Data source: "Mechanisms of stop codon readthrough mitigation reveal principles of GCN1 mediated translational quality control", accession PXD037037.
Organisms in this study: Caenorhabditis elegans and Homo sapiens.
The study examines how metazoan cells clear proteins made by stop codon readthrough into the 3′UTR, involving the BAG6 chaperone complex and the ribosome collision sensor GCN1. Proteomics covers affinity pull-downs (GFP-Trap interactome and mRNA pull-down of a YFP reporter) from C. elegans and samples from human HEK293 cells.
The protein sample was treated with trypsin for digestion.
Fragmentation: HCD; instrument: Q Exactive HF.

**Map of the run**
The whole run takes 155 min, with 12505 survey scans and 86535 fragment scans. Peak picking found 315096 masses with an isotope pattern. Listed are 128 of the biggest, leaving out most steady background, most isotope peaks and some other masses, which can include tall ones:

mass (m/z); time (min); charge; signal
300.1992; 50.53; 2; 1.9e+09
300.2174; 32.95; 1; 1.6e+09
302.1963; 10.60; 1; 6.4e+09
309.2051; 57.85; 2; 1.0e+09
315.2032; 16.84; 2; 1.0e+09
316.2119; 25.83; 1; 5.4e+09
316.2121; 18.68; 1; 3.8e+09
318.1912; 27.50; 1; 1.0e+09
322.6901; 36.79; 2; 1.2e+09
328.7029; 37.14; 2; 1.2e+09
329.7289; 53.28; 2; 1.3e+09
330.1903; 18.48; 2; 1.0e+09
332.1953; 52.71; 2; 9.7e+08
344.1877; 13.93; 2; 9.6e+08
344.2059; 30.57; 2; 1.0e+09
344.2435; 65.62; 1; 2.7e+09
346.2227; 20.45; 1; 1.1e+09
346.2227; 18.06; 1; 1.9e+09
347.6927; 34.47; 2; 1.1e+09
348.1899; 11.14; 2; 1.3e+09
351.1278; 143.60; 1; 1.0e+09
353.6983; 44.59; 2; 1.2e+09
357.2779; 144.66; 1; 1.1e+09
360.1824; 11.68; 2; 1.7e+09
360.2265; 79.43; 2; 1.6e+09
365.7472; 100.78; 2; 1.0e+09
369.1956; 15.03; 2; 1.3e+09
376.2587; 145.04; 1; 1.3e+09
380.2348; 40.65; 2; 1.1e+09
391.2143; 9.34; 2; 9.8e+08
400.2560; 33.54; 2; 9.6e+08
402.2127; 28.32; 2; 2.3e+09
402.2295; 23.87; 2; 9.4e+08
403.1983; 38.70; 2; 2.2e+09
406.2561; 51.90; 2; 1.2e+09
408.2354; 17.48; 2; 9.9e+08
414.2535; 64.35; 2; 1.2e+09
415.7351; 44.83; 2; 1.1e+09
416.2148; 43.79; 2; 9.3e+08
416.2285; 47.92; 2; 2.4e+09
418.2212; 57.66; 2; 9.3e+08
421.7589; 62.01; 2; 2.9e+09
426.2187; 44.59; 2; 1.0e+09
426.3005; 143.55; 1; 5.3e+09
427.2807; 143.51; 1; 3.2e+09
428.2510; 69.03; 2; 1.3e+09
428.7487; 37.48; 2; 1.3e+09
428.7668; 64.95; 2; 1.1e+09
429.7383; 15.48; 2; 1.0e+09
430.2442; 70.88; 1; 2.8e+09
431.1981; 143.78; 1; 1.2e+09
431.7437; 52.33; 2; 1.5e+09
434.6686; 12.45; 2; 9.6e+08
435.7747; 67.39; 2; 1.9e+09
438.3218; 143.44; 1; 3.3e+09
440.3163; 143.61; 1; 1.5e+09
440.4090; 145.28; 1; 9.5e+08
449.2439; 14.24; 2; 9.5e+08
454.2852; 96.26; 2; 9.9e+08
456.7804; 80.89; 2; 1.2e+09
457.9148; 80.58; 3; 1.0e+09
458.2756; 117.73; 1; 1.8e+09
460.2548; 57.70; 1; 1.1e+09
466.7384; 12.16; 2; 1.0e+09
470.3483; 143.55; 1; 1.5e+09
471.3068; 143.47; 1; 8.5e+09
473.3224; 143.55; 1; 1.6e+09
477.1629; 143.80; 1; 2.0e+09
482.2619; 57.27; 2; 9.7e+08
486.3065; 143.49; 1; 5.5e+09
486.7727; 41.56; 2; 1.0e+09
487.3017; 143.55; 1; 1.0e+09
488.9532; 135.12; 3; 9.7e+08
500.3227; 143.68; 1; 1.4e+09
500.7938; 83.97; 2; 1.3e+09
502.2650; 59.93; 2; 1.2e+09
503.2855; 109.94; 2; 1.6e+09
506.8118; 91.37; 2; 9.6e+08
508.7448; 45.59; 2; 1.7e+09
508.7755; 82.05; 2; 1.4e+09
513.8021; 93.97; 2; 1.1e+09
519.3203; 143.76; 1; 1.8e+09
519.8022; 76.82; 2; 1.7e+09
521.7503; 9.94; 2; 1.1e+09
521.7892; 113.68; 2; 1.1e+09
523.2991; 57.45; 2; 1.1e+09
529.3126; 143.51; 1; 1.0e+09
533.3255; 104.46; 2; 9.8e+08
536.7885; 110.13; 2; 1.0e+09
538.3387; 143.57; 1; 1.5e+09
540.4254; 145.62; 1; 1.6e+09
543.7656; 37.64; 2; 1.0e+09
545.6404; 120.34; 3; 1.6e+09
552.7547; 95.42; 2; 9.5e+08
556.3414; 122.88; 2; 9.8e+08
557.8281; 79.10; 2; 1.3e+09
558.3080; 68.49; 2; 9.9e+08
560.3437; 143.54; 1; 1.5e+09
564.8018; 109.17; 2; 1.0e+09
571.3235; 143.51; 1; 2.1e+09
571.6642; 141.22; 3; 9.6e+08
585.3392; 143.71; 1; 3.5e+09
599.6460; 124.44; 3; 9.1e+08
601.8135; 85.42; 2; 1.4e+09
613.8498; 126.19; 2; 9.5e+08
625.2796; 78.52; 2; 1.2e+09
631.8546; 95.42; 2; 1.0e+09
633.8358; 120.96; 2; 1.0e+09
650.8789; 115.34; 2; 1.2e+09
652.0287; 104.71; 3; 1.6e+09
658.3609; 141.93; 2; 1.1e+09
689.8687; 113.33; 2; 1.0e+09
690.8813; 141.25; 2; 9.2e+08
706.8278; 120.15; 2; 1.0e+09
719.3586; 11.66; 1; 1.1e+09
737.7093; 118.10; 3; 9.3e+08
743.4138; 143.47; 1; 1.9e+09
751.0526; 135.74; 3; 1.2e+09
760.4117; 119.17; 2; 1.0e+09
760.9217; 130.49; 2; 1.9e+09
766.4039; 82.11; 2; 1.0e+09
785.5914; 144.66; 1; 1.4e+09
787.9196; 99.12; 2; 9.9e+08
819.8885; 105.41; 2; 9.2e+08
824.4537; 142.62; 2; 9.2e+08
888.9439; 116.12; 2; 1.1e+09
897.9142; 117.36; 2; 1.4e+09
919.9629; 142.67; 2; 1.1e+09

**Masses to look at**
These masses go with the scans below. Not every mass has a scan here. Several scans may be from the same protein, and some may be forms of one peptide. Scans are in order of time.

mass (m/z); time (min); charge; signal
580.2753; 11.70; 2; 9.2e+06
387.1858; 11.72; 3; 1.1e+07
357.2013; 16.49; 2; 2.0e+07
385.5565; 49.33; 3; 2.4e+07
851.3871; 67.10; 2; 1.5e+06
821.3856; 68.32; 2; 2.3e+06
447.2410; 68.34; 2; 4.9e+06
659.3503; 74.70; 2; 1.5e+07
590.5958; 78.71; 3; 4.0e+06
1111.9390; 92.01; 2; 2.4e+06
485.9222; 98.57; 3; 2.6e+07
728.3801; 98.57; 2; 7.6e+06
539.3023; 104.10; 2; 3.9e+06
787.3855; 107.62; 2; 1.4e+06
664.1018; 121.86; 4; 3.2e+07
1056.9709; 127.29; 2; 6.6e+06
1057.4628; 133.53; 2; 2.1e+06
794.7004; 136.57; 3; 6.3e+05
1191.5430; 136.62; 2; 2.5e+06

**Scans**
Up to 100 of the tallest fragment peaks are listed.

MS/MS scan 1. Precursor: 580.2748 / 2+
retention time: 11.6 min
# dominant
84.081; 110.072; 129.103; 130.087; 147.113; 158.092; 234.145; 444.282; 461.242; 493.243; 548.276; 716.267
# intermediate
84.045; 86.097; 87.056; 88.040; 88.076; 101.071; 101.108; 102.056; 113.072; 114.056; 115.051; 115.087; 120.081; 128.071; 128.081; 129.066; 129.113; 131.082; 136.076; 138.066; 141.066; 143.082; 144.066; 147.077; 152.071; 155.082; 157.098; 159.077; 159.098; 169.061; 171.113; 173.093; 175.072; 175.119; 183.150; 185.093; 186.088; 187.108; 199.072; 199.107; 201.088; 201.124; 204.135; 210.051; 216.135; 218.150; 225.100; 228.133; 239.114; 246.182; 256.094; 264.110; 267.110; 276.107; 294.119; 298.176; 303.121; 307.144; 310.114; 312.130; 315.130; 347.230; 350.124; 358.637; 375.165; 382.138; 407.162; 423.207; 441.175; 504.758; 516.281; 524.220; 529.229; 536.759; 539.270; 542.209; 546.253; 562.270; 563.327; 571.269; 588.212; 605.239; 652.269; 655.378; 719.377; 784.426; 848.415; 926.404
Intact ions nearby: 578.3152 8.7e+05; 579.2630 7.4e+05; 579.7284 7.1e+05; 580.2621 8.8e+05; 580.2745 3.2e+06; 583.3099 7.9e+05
What each peak is:
m/z 147.113: y1
m/z 234.145: y2
m/z 347.230: y3
m/z 444.282: y4
m/z 719.377: y6
m/z 848.415: y7
m/z 493.243: y8^2
m/z 536.759: y9^2
m/z 175.072: b2
m/z 312.130: b3
m/z 441.175: b4
m/z 588.212: b5
m/z 716.267: b6
m/z 358.637: b6^2
m/z 407.162: b7^2
m/z 926.404: b8
m/z 129.103: y1-H2O
m/z 130.087: y1-NH3
m/z 216.135: y2-H2O
m/z 655.378: y6-CH4SO
m/z 784.426: y7-CH4SO
m/z 461.242: y8-CH4SO^2
m/z 504.758: y9-CH4SO^2
m/z 294.119: b3-H2O
m/z 652.269: b6-CH4SO
m/z 350.124: b6-NH3^2
m/z 147.077: a2
m/z 548.276: precursor-CH4SO^2
m/z 571.269: precursor-H2O^2
m/z 201.124: internal LS
m/z 225.100: internal SH
m/z 239.114: internal HE-CO
m/z 267.110: internal HE
m/z 298.176: internal PLS
m/z 84.045: immonium E-H2O
m/z 84.081: immonium K-NH3
m/z 86.097: immonium L/I
m/z 101.071: immonium Q
m/z 101.108: immonium K
m/z 102.056: immonium E
m/z 110.072: immonium H
Match: SSHEM(+15.99)QPLSK [confident]

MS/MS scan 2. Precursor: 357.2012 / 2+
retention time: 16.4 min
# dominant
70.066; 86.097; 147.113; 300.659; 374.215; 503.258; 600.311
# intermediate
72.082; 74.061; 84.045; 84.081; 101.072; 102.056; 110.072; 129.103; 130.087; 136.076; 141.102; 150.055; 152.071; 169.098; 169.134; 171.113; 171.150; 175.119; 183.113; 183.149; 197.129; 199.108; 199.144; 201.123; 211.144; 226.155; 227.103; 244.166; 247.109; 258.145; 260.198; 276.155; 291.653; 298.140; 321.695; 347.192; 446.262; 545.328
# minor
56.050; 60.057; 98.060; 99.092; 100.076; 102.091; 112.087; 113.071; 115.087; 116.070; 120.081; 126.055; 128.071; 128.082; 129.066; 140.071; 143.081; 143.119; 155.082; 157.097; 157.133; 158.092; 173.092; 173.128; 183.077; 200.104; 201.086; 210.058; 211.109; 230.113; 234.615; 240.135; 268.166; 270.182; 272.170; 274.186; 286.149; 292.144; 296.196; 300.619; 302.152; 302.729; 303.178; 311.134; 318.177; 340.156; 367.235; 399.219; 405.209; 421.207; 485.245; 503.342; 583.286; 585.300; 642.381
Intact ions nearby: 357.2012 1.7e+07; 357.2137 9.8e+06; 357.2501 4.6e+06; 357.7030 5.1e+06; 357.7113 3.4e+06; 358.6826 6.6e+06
What each peak is: nothing assigned
Match: unidentified

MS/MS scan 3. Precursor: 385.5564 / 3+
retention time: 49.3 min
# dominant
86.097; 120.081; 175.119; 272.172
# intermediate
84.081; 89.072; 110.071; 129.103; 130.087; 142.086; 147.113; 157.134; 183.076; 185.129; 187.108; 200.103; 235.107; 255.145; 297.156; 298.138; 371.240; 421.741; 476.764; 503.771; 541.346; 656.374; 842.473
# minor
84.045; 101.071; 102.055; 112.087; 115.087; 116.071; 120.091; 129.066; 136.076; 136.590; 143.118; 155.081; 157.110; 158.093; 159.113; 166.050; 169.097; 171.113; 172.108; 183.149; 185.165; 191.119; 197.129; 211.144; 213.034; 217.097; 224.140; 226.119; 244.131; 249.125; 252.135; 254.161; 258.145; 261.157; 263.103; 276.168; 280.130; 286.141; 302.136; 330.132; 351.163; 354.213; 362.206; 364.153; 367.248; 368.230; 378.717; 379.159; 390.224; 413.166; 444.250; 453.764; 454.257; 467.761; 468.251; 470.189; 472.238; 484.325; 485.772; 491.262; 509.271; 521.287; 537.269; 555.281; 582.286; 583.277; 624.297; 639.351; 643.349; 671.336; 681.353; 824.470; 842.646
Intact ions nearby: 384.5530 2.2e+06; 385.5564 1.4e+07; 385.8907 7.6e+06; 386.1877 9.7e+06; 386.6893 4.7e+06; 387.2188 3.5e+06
What each peak is:
m/z 175.119: y1
m/z 272.172: y2
m/z 136.590: y2^2
m/z 371.240: y3
m/z 484.325: y4
m/z 541.346: y5
m/z 656.374: y6
m/z 842.473: y7
m/z 421.741: y7^2
m/z 485.772: y8^2
m/z 521.287: y9^2
m/z 185.129: b2
m/z 671.336: b6
m/z 157.110: y1-H2O
m/z 158.093: y1-NH3
m/z 254.161: y2-H2O
m/z 255.145: y2-NH3
m/z 354.213: y3-NH3
m/z 639.351: y6-NH3
m/z 824.470: y7-H2O
m/z 476.764: y8-H2O^2
m/z 157.134: a2
m/z 143.118: internal GL-CO
m/z 171.113: internal GL
m/z 172.108: internal AQ-CO
m/z 197.129: internal VP
m/z 200.103: internal AQ
m/z 286.141: internal DGL
m/z 302.136: internal K(+58.01)D
m/z 472.238: internal K(+58.01)DGL
m/z 84.045: immonium Q-NH3
m/z 86.097: immonium L/I
m/z 101.071: immonium Q
m/z 112.087: immonium R-NH3
Match: LAQK(+58.01)DGLVPR [leaning]

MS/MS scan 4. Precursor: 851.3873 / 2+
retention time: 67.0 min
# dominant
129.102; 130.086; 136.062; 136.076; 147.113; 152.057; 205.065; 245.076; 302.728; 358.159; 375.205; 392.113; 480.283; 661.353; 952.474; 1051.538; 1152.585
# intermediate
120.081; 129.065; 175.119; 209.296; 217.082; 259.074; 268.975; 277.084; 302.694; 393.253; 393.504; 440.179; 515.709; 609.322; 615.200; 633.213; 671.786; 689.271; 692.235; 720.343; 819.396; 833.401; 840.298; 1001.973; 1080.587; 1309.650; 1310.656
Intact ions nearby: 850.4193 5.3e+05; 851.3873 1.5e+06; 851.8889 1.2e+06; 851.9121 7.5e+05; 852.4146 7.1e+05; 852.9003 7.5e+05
What each peak is:
m/z 147.113: y1
m/z 393.253: y3
m/z 480.283: y4
m/z 609.322: y5
m/z 952.474: y8
m/z 1051.538: y9
m/z 1152.585: y10
m/z 1310.656: y12
m/z 245.076: b2
m/z 392.113: b3
m/z 129.102: y1-H2O
m/z 130.086: y1-NH3
m/z 633.213: b6-H2O
m/z 217.082: a2
m/z 205.065: internal M(+15.99)G
m/z 259.074: internal EM(+15.99)-H2O
m/z 277.084: internal EM(+15.99)
m/z 120.081: immonium F
Match: DEM(+15.99)GTTVTNQESFVK [confident]

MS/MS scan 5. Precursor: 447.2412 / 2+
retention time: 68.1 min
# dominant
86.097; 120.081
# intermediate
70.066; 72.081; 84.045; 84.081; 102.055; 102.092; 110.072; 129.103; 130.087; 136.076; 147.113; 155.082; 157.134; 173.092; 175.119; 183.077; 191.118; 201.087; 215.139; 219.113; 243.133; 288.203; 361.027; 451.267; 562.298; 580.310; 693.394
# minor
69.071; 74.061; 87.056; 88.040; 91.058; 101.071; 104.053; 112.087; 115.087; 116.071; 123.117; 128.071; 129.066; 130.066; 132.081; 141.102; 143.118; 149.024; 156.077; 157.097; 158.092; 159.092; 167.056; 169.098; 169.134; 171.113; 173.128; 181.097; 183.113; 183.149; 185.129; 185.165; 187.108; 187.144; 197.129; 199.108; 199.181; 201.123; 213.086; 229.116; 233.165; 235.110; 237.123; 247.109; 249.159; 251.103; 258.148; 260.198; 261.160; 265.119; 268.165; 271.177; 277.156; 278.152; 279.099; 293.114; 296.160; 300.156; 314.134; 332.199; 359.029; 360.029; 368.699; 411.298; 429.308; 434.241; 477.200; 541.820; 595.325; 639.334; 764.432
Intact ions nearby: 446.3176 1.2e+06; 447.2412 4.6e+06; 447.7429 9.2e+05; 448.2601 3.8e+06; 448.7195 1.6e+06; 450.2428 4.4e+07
What each peak is:
m/z 175.119: y1
m/z 288.203: y2
m/z 451.267: y3
m/z 580.310: y4
m/z 693.394: y5
m/z 764.432: y6
m/z 201.087: b2
m/z 158.092: y1-NH3
m/z 271.177: y2-NH3
m/z 434.241: y3-NH3
m/z 562.298: y4-H2O
m/z 183.077: b2-H2O
m/z 296.160: b3-H2O
m/z 102.055: a1
m/z 173.092: a2
m/z 157.134: internal AL-CO
m/z 185.129: internal AL
m/z 215.139: internal LE-CO
m/z 243.133: internal LE
m/z 249.159: internal YL-CO
m/z 265.119: internal EY-CO
m/z 277.156: internal YL
m/z 293.114: internal EY
m/z 84.045: immonium E-H2O
m/z 86.097: immonium L/I
m/z 112.087: immonium R-NH3
m/z 136.076: immonium Y
Match: EALEYLR [fairly confident]

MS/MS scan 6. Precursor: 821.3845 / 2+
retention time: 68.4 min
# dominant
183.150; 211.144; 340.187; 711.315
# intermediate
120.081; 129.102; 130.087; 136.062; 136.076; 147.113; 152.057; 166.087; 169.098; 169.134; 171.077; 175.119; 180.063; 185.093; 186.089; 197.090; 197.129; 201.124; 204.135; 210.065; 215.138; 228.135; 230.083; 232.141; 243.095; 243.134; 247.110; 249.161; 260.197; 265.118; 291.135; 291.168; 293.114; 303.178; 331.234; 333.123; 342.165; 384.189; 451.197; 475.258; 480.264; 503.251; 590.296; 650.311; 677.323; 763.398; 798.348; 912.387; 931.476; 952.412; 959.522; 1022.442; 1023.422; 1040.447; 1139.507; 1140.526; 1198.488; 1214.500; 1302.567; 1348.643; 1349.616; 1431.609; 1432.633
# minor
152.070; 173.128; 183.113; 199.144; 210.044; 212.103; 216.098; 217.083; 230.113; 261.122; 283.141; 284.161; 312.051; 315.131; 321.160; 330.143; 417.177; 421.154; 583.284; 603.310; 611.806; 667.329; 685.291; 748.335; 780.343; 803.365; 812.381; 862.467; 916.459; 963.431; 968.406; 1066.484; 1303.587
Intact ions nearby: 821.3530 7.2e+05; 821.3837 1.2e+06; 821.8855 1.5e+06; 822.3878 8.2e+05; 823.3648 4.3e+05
What each peak is:
m/z 147.113: y1
m/z 204.135: y2
m/z 291.168: y3
m/z 451.197: y4
m/z 711.315: y6
m/z 798.348: y7
m/z 912.387: y8
m/z 1040.447: y9
m/z 1139.507: y10
m/z 1302.567: y11
m/z 1431.609: y12
m/z 211.144: b2
m/z 340.187: b3
m/z 503.251: b4
m/z 129.102: y1-H2O
m/z 130.087: y1-NH3
m/z 780.343: y7-H2O
m/z 1022.442: y9-H2O
m/z 1023.422: y9-NH3
m/z 183.150: a2
m/z 475.258: a4
m/z 812.381: precursor-H2O^2
m/z 185.093: internal SP
m/z 215.138: internal IE-CO
m/z 228.135: internal VQ
m/z 243.134: internal IE
m/z 261.122: internal PY
m/z 265.118: internal EY-CO
m/z 293.114: internal EY
m/z 330.143: internal QNS
m/z 421.154: internal PYC(+57.02)
m/z 136.076: immonium Y
Match: PIEYVQNSPYC(+57.02)SGK [confident]

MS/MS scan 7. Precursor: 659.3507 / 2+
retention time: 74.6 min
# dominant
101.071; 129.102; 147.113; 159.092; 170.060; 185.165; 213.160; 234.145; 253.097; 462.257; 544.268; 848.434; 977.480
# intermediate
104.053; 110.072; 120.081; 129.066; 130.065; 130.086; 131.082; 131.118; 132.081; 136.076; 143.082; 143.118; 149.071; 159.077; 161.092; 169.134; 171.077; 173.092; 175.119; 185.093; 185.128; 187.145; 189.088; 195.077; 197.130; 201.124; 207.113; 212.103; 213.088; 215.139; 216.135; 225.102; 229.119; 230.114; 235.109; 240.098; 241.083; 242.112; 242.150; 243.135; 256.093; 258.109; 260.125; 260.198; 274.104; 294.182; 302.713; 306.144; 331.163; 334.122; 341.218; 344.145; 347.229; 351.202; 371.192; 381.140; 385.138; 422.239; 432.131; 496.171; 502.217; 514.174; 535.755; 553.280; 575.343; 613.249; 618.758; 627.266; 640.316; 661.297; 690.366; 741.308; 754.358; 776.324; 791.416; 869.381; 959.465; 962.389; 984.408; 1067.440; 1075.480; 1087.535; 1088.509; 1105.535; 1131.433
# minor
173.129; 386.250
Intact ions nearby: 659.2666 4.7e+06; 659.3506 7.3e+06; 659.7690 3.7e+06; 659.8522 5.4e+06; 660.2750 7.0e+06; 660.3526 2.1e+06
What each peak is:
m/z 147.113: y1
m/z 234.145: y2
m/z 347.229: y3
m/z 462.257: y4
m/z 575.343: y5
m/z 690.366: y6
m/z 791.416: y7
m/z 848.434: y8
m/z 977.480: y9
m/z 1105.535: y10
m/z 213.160: b2
m/z 341.218: b3
m/z 129.102: y1-H2O
m/z 130.086: y1-NH3
m/z 216.135: y2-H2O
m/z 959.465: y9-H2O
m/z 1087.535: y10-H2O
m/z 1088.509: y10-NH3
m/z 544.268: y10-H2O^2
m/z 185.165: a2
m/z 256.093: internal GTD-H2O
m/z 274.104: internal GTD
m/z 344.145: internal DID
m/z 371.192: internal LQE
m/z 101.071: immonium Q
Match: VLQEGTDIDLSK [confident]

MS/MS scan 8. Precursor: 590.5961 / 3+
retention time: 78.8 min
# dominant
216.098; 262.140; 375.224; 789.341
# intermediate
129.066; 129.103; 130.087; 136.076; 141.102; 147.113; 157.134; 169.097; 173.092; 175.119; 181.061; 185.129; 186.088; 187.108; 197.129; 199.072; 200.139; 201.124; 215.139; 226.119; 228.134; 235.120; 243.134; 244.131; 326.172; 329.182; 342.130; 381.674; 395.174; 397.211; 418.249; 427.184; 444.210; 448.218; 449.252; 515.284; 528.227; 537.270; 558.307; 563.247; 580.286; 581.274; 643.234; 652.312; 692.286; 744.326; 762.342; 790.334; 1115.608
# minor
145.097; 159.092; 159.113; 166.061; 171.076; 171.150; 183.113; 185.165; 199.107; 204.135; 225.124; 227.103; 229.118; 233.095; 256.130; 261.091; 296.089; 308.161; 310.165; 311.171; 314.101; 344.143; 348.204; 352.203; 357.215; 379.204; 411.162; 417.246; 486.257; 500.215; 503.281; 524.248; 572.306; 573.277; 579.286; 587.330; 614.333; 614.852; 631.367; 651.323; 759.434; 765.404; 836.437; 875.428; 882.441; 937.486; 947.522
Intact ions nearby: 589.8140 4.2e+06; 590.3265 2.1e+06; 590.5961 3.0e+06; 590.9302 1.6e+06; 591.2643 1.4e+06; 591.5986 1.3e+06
What each peak is: nothing assigned
Match: not identified

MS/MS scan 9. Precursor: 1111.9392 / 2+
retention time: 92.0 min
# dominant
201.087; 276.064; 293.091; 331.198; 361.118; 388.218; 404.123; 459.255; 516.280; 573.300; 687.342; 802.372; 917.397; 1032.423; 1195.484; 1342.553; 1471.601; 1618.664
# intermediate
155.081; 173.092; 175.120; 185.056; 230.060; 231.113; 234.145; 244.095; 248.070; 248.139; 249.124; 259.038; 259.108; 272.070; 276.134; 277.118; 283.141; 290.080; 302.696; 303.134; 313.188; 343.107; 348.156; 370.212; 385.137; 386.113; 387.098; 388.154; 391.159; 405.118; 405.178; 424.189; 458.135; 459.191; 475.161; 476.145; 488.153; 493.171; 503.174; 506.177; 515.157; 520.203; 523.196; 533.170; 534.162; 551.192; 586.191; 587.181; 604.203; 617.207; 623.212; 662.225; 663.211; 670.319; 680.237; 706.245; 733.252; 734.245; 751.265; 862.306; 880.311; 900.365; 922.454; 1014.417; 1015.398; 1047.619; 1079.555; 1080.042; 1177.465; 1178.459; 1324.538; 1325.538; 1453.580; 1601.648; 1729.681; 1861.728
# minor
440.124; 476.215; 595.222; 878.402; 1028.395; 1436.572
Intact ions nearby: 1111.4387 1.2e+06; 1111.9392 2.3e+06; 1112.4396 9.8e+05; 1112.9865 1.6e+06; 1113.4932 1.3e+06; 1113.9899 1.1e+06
What each peak is:
m/z 234.145: y2
m/z 331.198: y3
m/z 388.218: y4
m/z 459.255: y5
m/z 516.280: y6
m/z 573.300: y7
m/z 687.342: y8
m/z 802.372: y9
m/z 917.397: y10
m/z 1032.423: y11
m/z 1195.484: y12
m/z 1342.553: y13
m/z 1471.601: y14
m/z 1618.664: y15
m/z 201.087: b2
m/z 361.118: b3
m/z 476.145: b4
m/z 604.203: b5
m/z 751.265: b6
m/z 880.311: b7
m/z 313.188: y3-H2O
m/z 370.212: y4-H2O
m/z 670.319: y8-NH3
m/z 900.365: y10-NH3
m/z 1014.417: y11-H2O
m/z 1015.398: y11-NH3
m/z 1177.465: y12-H2O
m/z 1178.459: y12-NH3
m/z 1324.538: y13-H2O
m/z 1325.538: y13-NH3
m/z 1453.580: y14-H2O
m/z 1601.648: y15-NH3
m/z 1729.681: y16-NH3
m/z 343.107: b3-H2O
m/z 458.135: b4-H2O
m/z 586.191: b5-H2O
m/z 587.181: b5-NH3
m/z 734.245: b6-NH3
m/z 862.306: b7-H2O
m/z 173.092: a2
m/z 155.081: internal GP
m/z 244.095: internal DQ
m/z 248.070: internal C(+57.02)D-CO
m/z 248.139: internal QF-CO
m/z 249.124: internal FE-CO
m/z 259.108: internal FE-H2O
m/z 272.070: internal EC(+57.02)-H2O
m/z 276.064: internal C(+57.02)D
m/z 276.134: internal QF
m/z 277.118: internal FE
m/z 283.141: internal GAGP
m/z 290.080: internal EC(+57.02)
m/z 391.159: internal DQF
m/z 404.123: internal C(+57.02)DQ
m/z 405.178: internal QFE
m/z 424.189: internal FEF
m/z 520.203: internal DQFE
m/z 551.192: internal C(+57.02)DQF
Match: AEC(+57.02)DQFEFYDDDNGGAGPSK picked at isotope +1 [confident]

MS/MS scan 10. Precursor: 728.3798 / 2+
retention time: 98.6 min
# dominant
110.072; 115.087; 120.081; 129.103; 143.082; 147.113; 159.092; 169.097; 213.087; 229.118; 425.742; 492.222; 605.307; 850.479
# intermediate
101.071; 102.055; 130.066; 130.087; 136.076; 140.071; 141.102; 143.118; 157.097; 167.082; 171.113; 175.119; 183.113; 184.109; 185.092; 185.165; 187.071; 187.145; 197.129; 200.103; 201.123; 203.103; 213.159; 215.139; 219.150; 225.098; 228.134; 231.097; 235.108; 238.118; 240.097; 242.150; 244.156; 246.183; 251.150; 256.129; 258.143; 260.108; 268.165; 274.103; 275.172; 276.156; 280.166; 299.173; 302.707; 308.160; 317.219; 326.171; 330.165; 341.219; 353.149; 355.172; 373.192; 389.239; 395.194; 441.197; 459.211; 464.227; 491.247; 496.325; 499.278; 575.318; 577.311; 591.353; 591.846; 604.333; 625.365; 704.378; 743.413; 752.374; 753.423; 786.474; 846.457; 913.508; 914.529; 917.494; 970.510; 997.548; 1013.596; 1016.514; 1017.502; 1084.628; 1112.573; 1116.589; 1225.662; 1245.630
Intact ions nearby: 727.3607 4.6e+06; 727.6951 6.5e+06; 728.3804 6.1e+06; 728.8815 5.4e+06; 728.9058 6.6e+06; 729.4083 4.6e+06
What each peak is:
m/z 147.113: y1
m/z 246.183: y2
m/z 496.325: y4
m/z 625.365: y5
m/z 753.423: y7
m/z 850.479: y8
m/z 425.742: y8^2
m/z 997.548: y9
m/z 499.278: y9^2
m/z 1112.573: y10
m/z 1225.662: y11
m/z 231.097: b2
m/z 459.211: b4
m/z 129.103: y1-H2O
m/z 130.087: y1-NH3
m/z 604.333: y11-H2O^2
m/z 213.087: b2-H2O
m/z 326.171: b3-H2O
m/z 441.197: b4-H2O
m/z 102.055: a1
m/z 203.103: a2
m/z 330.165: internal TLD
m/z 492.222: internal PGAEH
m/z 605.307: internal PGAEHI
m/z 110.072: immonium H
m/z 120.081: immonium F
Match: ETLDFPGAEHIVK [confident]
Apparently also in the isolation window: VLQAQALELTDAGK/2 at m/z 728.91, with b2 213.159, y3 275.172, b3 341.219, y5 491.247, y8 846.457, y9 917.494, y11 1116.589

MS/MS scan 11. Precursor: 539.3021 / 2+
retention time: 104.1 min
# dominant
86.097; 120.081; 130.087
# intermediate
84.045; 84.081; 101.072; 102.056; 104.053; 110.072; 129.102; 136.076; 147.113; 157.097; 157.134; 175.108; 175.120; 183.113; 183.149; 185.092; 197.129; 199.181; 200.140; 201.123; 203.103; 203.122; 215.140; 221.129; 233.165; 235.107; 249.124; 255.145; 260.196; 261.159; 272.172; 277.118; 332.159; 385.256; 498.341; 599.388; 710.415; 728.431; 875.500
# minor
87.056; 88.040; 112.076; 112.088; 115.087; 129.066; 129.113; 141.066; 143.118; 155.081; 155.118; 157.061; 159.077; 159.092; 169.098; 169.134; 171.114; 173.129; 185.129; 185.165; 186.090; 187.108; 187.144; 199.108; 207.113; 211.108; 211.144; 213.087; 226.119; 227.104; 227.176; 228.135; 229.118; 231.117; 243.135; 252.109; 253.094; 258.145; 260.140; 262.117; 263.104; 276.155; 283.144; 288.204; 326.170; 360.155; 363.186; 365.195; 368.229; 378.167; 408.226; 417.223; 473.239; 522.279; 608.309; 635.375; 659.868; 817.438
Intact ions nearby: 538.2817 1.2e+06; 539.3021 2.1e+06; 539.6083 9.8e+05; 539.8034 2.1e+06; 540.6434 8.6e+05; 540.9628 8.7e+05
What each peak is:
m/z 175.120: y1
m/z 272.172: y2
m/z 385.256: y3
m/z 498.341: y4
m/z 599.388: y5
m/z 728.431: y6
m/z 875.500: y7
m/z 203.103: b2
m/z 255.145: y2-NH3
m/z 368.229: y3-NH3
m/z 710.415: y6-H2O
m/z 185.092: b2-H2O
m/z 332.159: b3-H2O
m/z 175.108: a2
m/z 183.149: internal LP-CO
m/z 187.144: internal TI-CO
m/z 197.129: internal TI-H2O
m/z 199.181: internal IL-CO
m/z 211.144: internal LP
m/z 215.140: internal TI
m/z 221.129: internal TF-CO
m/z 227.176: internal IL
m/z 249.124: internal TF
m/z 277.118: internal FE
m/z 360.155: internal TFE-H2O
m/z 378.167: internal TFE
m/z 84.045: immonium E-H2O
m/z 86.097: immonium L/I
m/z 102.056: immonium E
m/z 112.088: immonium R-NH3
m/z 120.081: immonium F
m/z 129.113: immonium R
Match: TTFETILPR [confident]

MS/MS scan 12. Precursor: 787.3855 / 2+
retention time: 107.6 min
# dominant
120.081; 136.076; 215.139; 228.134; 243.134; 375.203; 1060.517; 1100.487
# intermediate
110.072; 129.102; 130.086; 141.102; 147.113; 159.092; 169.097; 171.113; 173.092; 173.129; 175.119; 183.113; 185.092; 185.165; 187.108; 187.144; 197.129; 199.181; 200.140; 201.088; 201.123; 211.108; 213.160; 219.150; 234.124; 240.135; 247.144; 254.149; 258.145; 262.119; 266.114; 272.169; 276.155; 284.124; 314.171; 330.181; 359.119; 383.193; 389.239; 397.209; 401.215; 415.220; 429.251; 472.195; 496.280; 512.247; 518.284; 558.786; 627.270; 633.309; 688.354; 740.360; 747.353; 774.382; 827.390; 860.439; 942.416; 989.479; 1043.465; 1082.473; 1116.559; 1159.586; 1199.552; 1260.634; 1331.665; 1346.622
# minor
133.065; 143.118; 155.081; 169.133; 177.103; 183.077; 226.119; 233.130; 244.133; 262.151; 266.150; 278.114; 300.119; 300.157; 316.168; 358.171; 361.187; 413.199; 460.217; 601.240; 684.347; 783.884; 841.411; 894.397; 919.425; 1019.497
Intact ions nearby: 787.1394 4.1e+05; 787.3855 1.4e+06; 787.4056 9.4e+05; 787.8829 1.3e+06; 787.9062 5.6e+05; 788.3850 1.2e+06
What each peak is:
m/z 175.119: y1
m/z 262.151: y2
m/z 512.247: y4
m/z 627.270: y5
m/z 740.360: y6
m/z 827.390: y7
m/z 942.416: y8
m/z 1043.465: y9
m/z 1100.487: y10
m/z 1199.552: y11
m/z 1346.622: y12
m/z 228.134: b2
m/z 375.203: b3
m/z 1082.473: y10-H2O
m/z 211.108: b2-NH3
m/z 200.140: a2
m/z 240.135: internal VGT-H2O
m/z 258.145: internal VGT
m/z 361.187: internal NFV
m/z 120.081: immonium F
m/z 136.076: immonium Y
Match: LNFVGTDSIDSYSR [fairly confident]
Apparently also in the isolation window: LEATVAEINDELEK/2 at m/z 787.40, with y1 147.113, b2 243.134, y2 276.155, b3 314.171, y3 389.239, b4 415.220, y4 518.284, y5 633.309, y6 747.353, y7 860.439, y8 989.479, y9 1060.517, y10 1159.586, y11 1260.634, y12 1331.665

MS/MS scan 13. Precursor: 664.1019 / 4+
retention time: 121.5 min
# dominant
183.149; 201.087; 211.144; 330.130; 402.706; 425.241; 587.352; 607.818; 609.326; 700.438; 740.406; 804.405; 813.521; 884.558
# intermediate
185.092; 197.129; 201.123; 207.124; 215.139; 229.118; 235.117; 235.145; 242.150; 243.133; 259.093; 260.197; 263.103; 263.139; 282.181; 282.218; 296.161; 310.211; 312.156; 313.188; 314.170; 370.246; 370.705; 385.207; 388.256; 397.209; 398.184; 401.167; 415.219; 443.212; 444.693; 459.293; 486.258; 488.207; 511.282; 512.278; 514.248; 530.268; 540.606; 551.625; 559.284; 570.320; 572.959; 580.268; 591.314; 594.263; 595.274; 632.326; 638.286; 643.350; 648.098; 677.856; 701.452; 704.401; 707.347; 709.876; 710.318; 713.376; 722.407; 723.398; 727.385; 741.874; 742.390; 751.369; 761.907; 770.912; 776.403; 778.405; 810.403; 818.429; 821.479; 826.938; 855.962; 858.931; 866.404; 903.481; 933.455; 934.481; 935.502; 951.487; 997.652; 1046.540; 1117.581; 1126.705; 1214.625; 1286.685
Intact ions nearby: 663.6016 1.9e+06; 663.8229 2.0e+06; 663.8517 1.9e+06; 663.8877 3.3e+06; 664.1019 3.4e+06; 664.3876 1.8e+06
What each peak is: nothing assigned
Match: unknown
Part of the spectrum fits: IPALDSVENELK/2 at m/z 664.36, with b2 211.144, y2 260.197, b3 282.181, y5 632.326, y7 818.429, y8 933.455, y9 1046.540, y10 1117.581, y11 1214.625

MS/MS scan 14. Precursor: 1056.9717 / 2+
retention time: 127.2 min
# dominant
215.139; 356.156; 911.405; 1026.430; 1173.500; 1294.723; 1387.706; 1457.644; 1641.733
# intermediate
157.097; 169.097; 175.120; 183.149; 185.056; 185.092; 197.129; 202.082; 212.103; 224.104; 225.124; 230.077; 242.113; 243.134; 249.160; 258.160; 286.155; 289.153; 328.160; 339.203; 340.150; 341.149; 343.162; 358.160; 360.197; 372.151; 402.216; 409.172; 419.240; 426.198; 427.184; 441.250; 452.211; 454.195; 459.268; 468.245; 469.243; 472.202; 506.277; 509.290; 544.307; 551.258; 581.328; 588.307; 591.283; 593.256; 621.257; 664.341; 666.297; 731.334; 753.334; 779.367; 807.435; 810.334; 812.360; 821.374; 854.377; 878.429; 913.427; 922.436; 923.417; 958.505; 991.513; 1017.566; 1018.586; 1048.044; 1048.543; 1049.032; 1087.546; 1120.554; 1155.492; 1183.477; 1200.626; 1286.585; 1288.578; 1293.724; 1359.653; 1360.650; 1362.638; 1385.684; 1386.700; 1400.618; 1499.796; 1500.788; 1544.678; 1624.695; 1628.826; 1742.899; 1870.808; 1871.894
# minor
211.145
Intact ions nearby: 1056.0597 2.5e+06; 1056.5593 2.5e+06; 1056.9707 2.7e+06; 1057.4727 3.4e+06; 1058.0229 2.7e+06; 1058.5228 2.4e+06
What each peak is:
m/z 175.120: y1
m/z 419.240: y3
m/z 506.277: y4
m/z 666.297: y5
m/z 753.334: y6
m/z 854.377: y7
m/z 911.405: y8
m/z 1026.430: y9
m/z 1173.500: y10
m/z 1286.585: y11
m/z 1400.618: y12
m/z 1457.644: y13
m/z 1544.678: y14
m/z 1641.733: y15
m/z 821.374: y15^2
m/z 1870.808: y17
m/z 243.134: b2
m/z 358.160: b3
m/z 472.202: b4
m/z 402.216: y3-NH3
m/z 1155.492: y10-H2O
m/z 1624.695: y15-NH3
m/z 812.360: y15-H2O^2
m/z 225.124: b2-H2O
m/z 340.150: b3-H2O
m/z 454.195: b4-H2O
m/z 810.334: b8-NH3
m/z 922.436: b9-H2O
m/z 923.417: b9-NH3
m/z 215.139: a2
m/z 157.097: internal PS-CO
m/z 185.092: internal PS
m/z 202.082: internal DN-CO
m/z 212.103: internal NP
m/z 224.104: internal PSG-H2O
m/z 230.077: internal DN
m/z 242.113: internal PSG
m/z 343.162: internal IDN
m/z 356.156: internal NPSG
m/z 469.243: internal PSGNI
Match: EIDNPSGNIFDGTSC(+57.02)SPFR [confident]

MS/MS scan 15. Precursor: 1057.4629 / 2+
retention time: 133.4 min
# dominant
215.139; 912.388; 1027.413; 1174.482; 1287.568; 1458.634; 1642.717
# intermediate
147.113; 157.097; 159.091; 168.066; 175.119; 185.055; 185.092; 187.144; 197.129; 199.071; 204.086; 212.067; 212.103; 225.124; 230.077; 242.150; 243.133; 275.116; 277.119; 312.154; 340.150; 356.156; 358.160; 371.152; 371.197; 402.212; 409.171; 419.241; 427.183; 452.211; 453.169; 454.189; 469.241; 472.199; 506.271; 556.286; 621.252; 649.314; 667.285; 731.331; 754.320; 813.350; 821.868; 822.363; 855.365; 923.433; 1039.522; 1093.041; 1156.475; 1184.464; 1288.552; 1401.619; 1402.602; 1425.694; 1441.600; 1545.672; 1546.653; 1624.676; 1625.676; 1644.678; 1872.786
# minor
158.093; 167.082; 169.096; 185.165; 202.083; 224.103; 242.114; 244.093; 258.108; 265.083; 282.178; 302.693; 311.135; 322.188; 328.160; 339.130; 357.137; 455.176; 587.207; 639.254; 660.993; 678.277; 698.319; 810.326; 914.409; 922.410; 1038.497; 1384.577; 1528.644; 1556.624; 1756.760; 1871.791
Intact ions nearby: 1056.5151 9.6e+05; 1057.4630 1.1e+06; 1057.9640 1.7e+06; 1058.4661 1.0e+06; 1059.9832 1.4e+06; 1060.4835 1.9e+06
What each peak is: nothing assigned
Match: unknown

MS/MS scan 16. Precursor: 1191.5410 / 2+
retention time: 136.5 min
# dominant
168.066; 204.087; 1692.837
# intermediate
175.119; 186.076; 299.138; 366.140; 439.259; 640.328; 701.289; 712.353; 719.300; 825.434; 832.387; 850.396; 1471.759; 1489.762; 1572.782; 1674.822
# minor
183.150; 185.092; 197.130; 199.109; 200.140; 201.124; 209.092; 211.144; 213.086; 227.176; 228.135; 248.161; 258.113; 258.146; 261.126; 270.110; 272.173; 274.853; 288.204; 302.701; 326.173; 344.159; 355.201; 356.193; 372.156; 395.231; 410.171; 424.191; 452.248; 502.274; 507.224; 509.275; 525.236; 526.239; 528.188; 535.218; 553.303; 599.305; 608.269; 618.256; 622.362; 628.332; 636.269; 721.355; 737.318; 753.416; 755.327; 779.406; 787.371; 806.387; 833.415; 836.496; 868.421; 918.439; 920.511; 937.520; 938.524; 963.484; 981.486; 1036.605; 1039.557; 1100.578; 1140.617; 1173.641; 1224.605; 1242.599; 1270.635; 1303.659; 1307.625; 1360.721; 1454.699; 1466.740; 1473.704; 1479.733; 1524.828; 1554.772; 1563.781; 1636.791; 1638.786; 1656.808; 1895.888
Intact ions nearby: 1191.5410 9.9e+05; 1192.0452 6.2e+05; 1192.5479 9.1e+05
What each peak is:
m/z 248.161: y2
m/z 395.231: y3
m/z 509.275: y4
m/z 622.362: y5
m/z 836.496: y7
m/z 937.520: y8
m/z 1100.578: y9
m/z 1360.721: y11
m/z 755.327: b6
m/z 868.421: b7
m/z 981.486: b8
m/z 1242.599: b10
m/z 920.511: y8-NH3
m/z 209.092: b2-H2O
m/z 372.156: b3-H2O
m/z 535.218: b4-H2O
m/z 636.269: b5-H2O
m/z 737.318: b6-H2O
m/z 850.396: b7-H2O
m/z 963.484: b8-H2O
m/z 1224.605: b10-H2O
m/z 199.109: a2
m/z 168.066: HexNAc-2H2O
m/z 186.076: HexNAc-H2O
m/z 204.087: HexNAc
m/z 366.140: HexHexNAc
m/z 528.188: Hex2HexNAc
m/z 1489.762: Y0
m/z 1692.837: Y1
m/z 1895.888: Y2
m/z 200.140: internal LN-CO
m/z 227.176: internal LL
m/z 228.135: internal LN
m/z 261.126: internal PY
m/z 424.191: internal PYY
m/z 525.236: internal PYYT
Match: EPYYTTLLN(+892.32)FTK [fairly confident]

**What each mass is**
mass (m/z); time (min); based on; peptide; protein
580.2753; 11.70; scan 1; SSHEM(+15.99)QPLSK; Major facilitator superfamily (MFS) profile domain-containing protein (Q9BKR9)
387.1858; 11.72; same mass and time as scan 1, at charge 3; SSHEM(+15.99)QPLSK; Major facilitator superfamily (MFS) profile domain-containing protein (Q9BKR9)
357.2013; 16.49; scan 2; no label; -
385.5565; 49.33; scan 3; LAQK(+58.01)DGLVPR (uncertain); rps-21, if the peptide is right
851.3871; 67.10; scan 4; DEM(+15.99)GTTVTNQESFVK; sth-1
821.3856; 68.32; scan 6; PIEYVQNSPYC(+57.02)SGK; BAAT_C domain-containing protein (O01862)
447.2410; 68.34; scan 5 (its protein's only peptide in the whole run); EALEYLR; B0035.15 (rests on one peptide)
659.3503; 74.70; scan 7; VLQEGTDIDLSK; gcst-1
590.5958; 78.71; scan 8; no label; -
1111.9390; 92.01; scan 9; AEC(+57.02)DQFEFYDDDNGGAGPSK picked at isotope +1; C49C8.5
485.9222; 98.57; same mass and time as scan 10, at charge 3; ETLDFPGAEHIVK; gcst-1
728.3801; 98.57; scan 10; ETLDFPGAEHIVK; gcst-1
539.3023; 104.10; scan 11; TTFETILPR; Phosphorylase b kinase regulatory subunit (H2L0I6)
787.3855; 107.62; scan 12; LNFVGTDSIDSYSR; chdh-1
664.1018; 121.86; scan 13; no label; -
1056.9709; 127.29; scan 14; EIDNPSGNIFDGTSC(+57.02)SPFR; C49C8.5
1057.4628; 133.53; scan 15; no label; -
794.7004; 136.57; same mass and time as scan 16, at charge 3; EPYYTTLLN(+892.32)FTK; Major facilitator superfamily (MFS) profile domain-containing protein (Q9BKR9)
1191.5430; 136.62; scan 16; EPYYTTLLN(+892.32)FTK; Major facilitator superfamily (MFS) profile domain-containing protein (Q9BKR9)

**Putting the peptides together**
- Scans 1 and 16: 2 peptides of Major facilitator superfamily (MFS) profile domain-containing protein (CELE_Y82E9BR.16, Q9BKR9). These scans cover residues 60-71 and 560-569 of its 575 residues.
- Scans 7 and 10: 2 peptides of Aminomethyltransferase (gcst-1, Q22968). These scans cover residues 184-195 and 294-306 of its 402 residues.
- Scans 9 and 14: 2 peptides of Fibrinogen C-terminal domain-containing protein (C49C8.5, Q18705). These scans cover residues 32-50 and 349-368 of its 451 residues.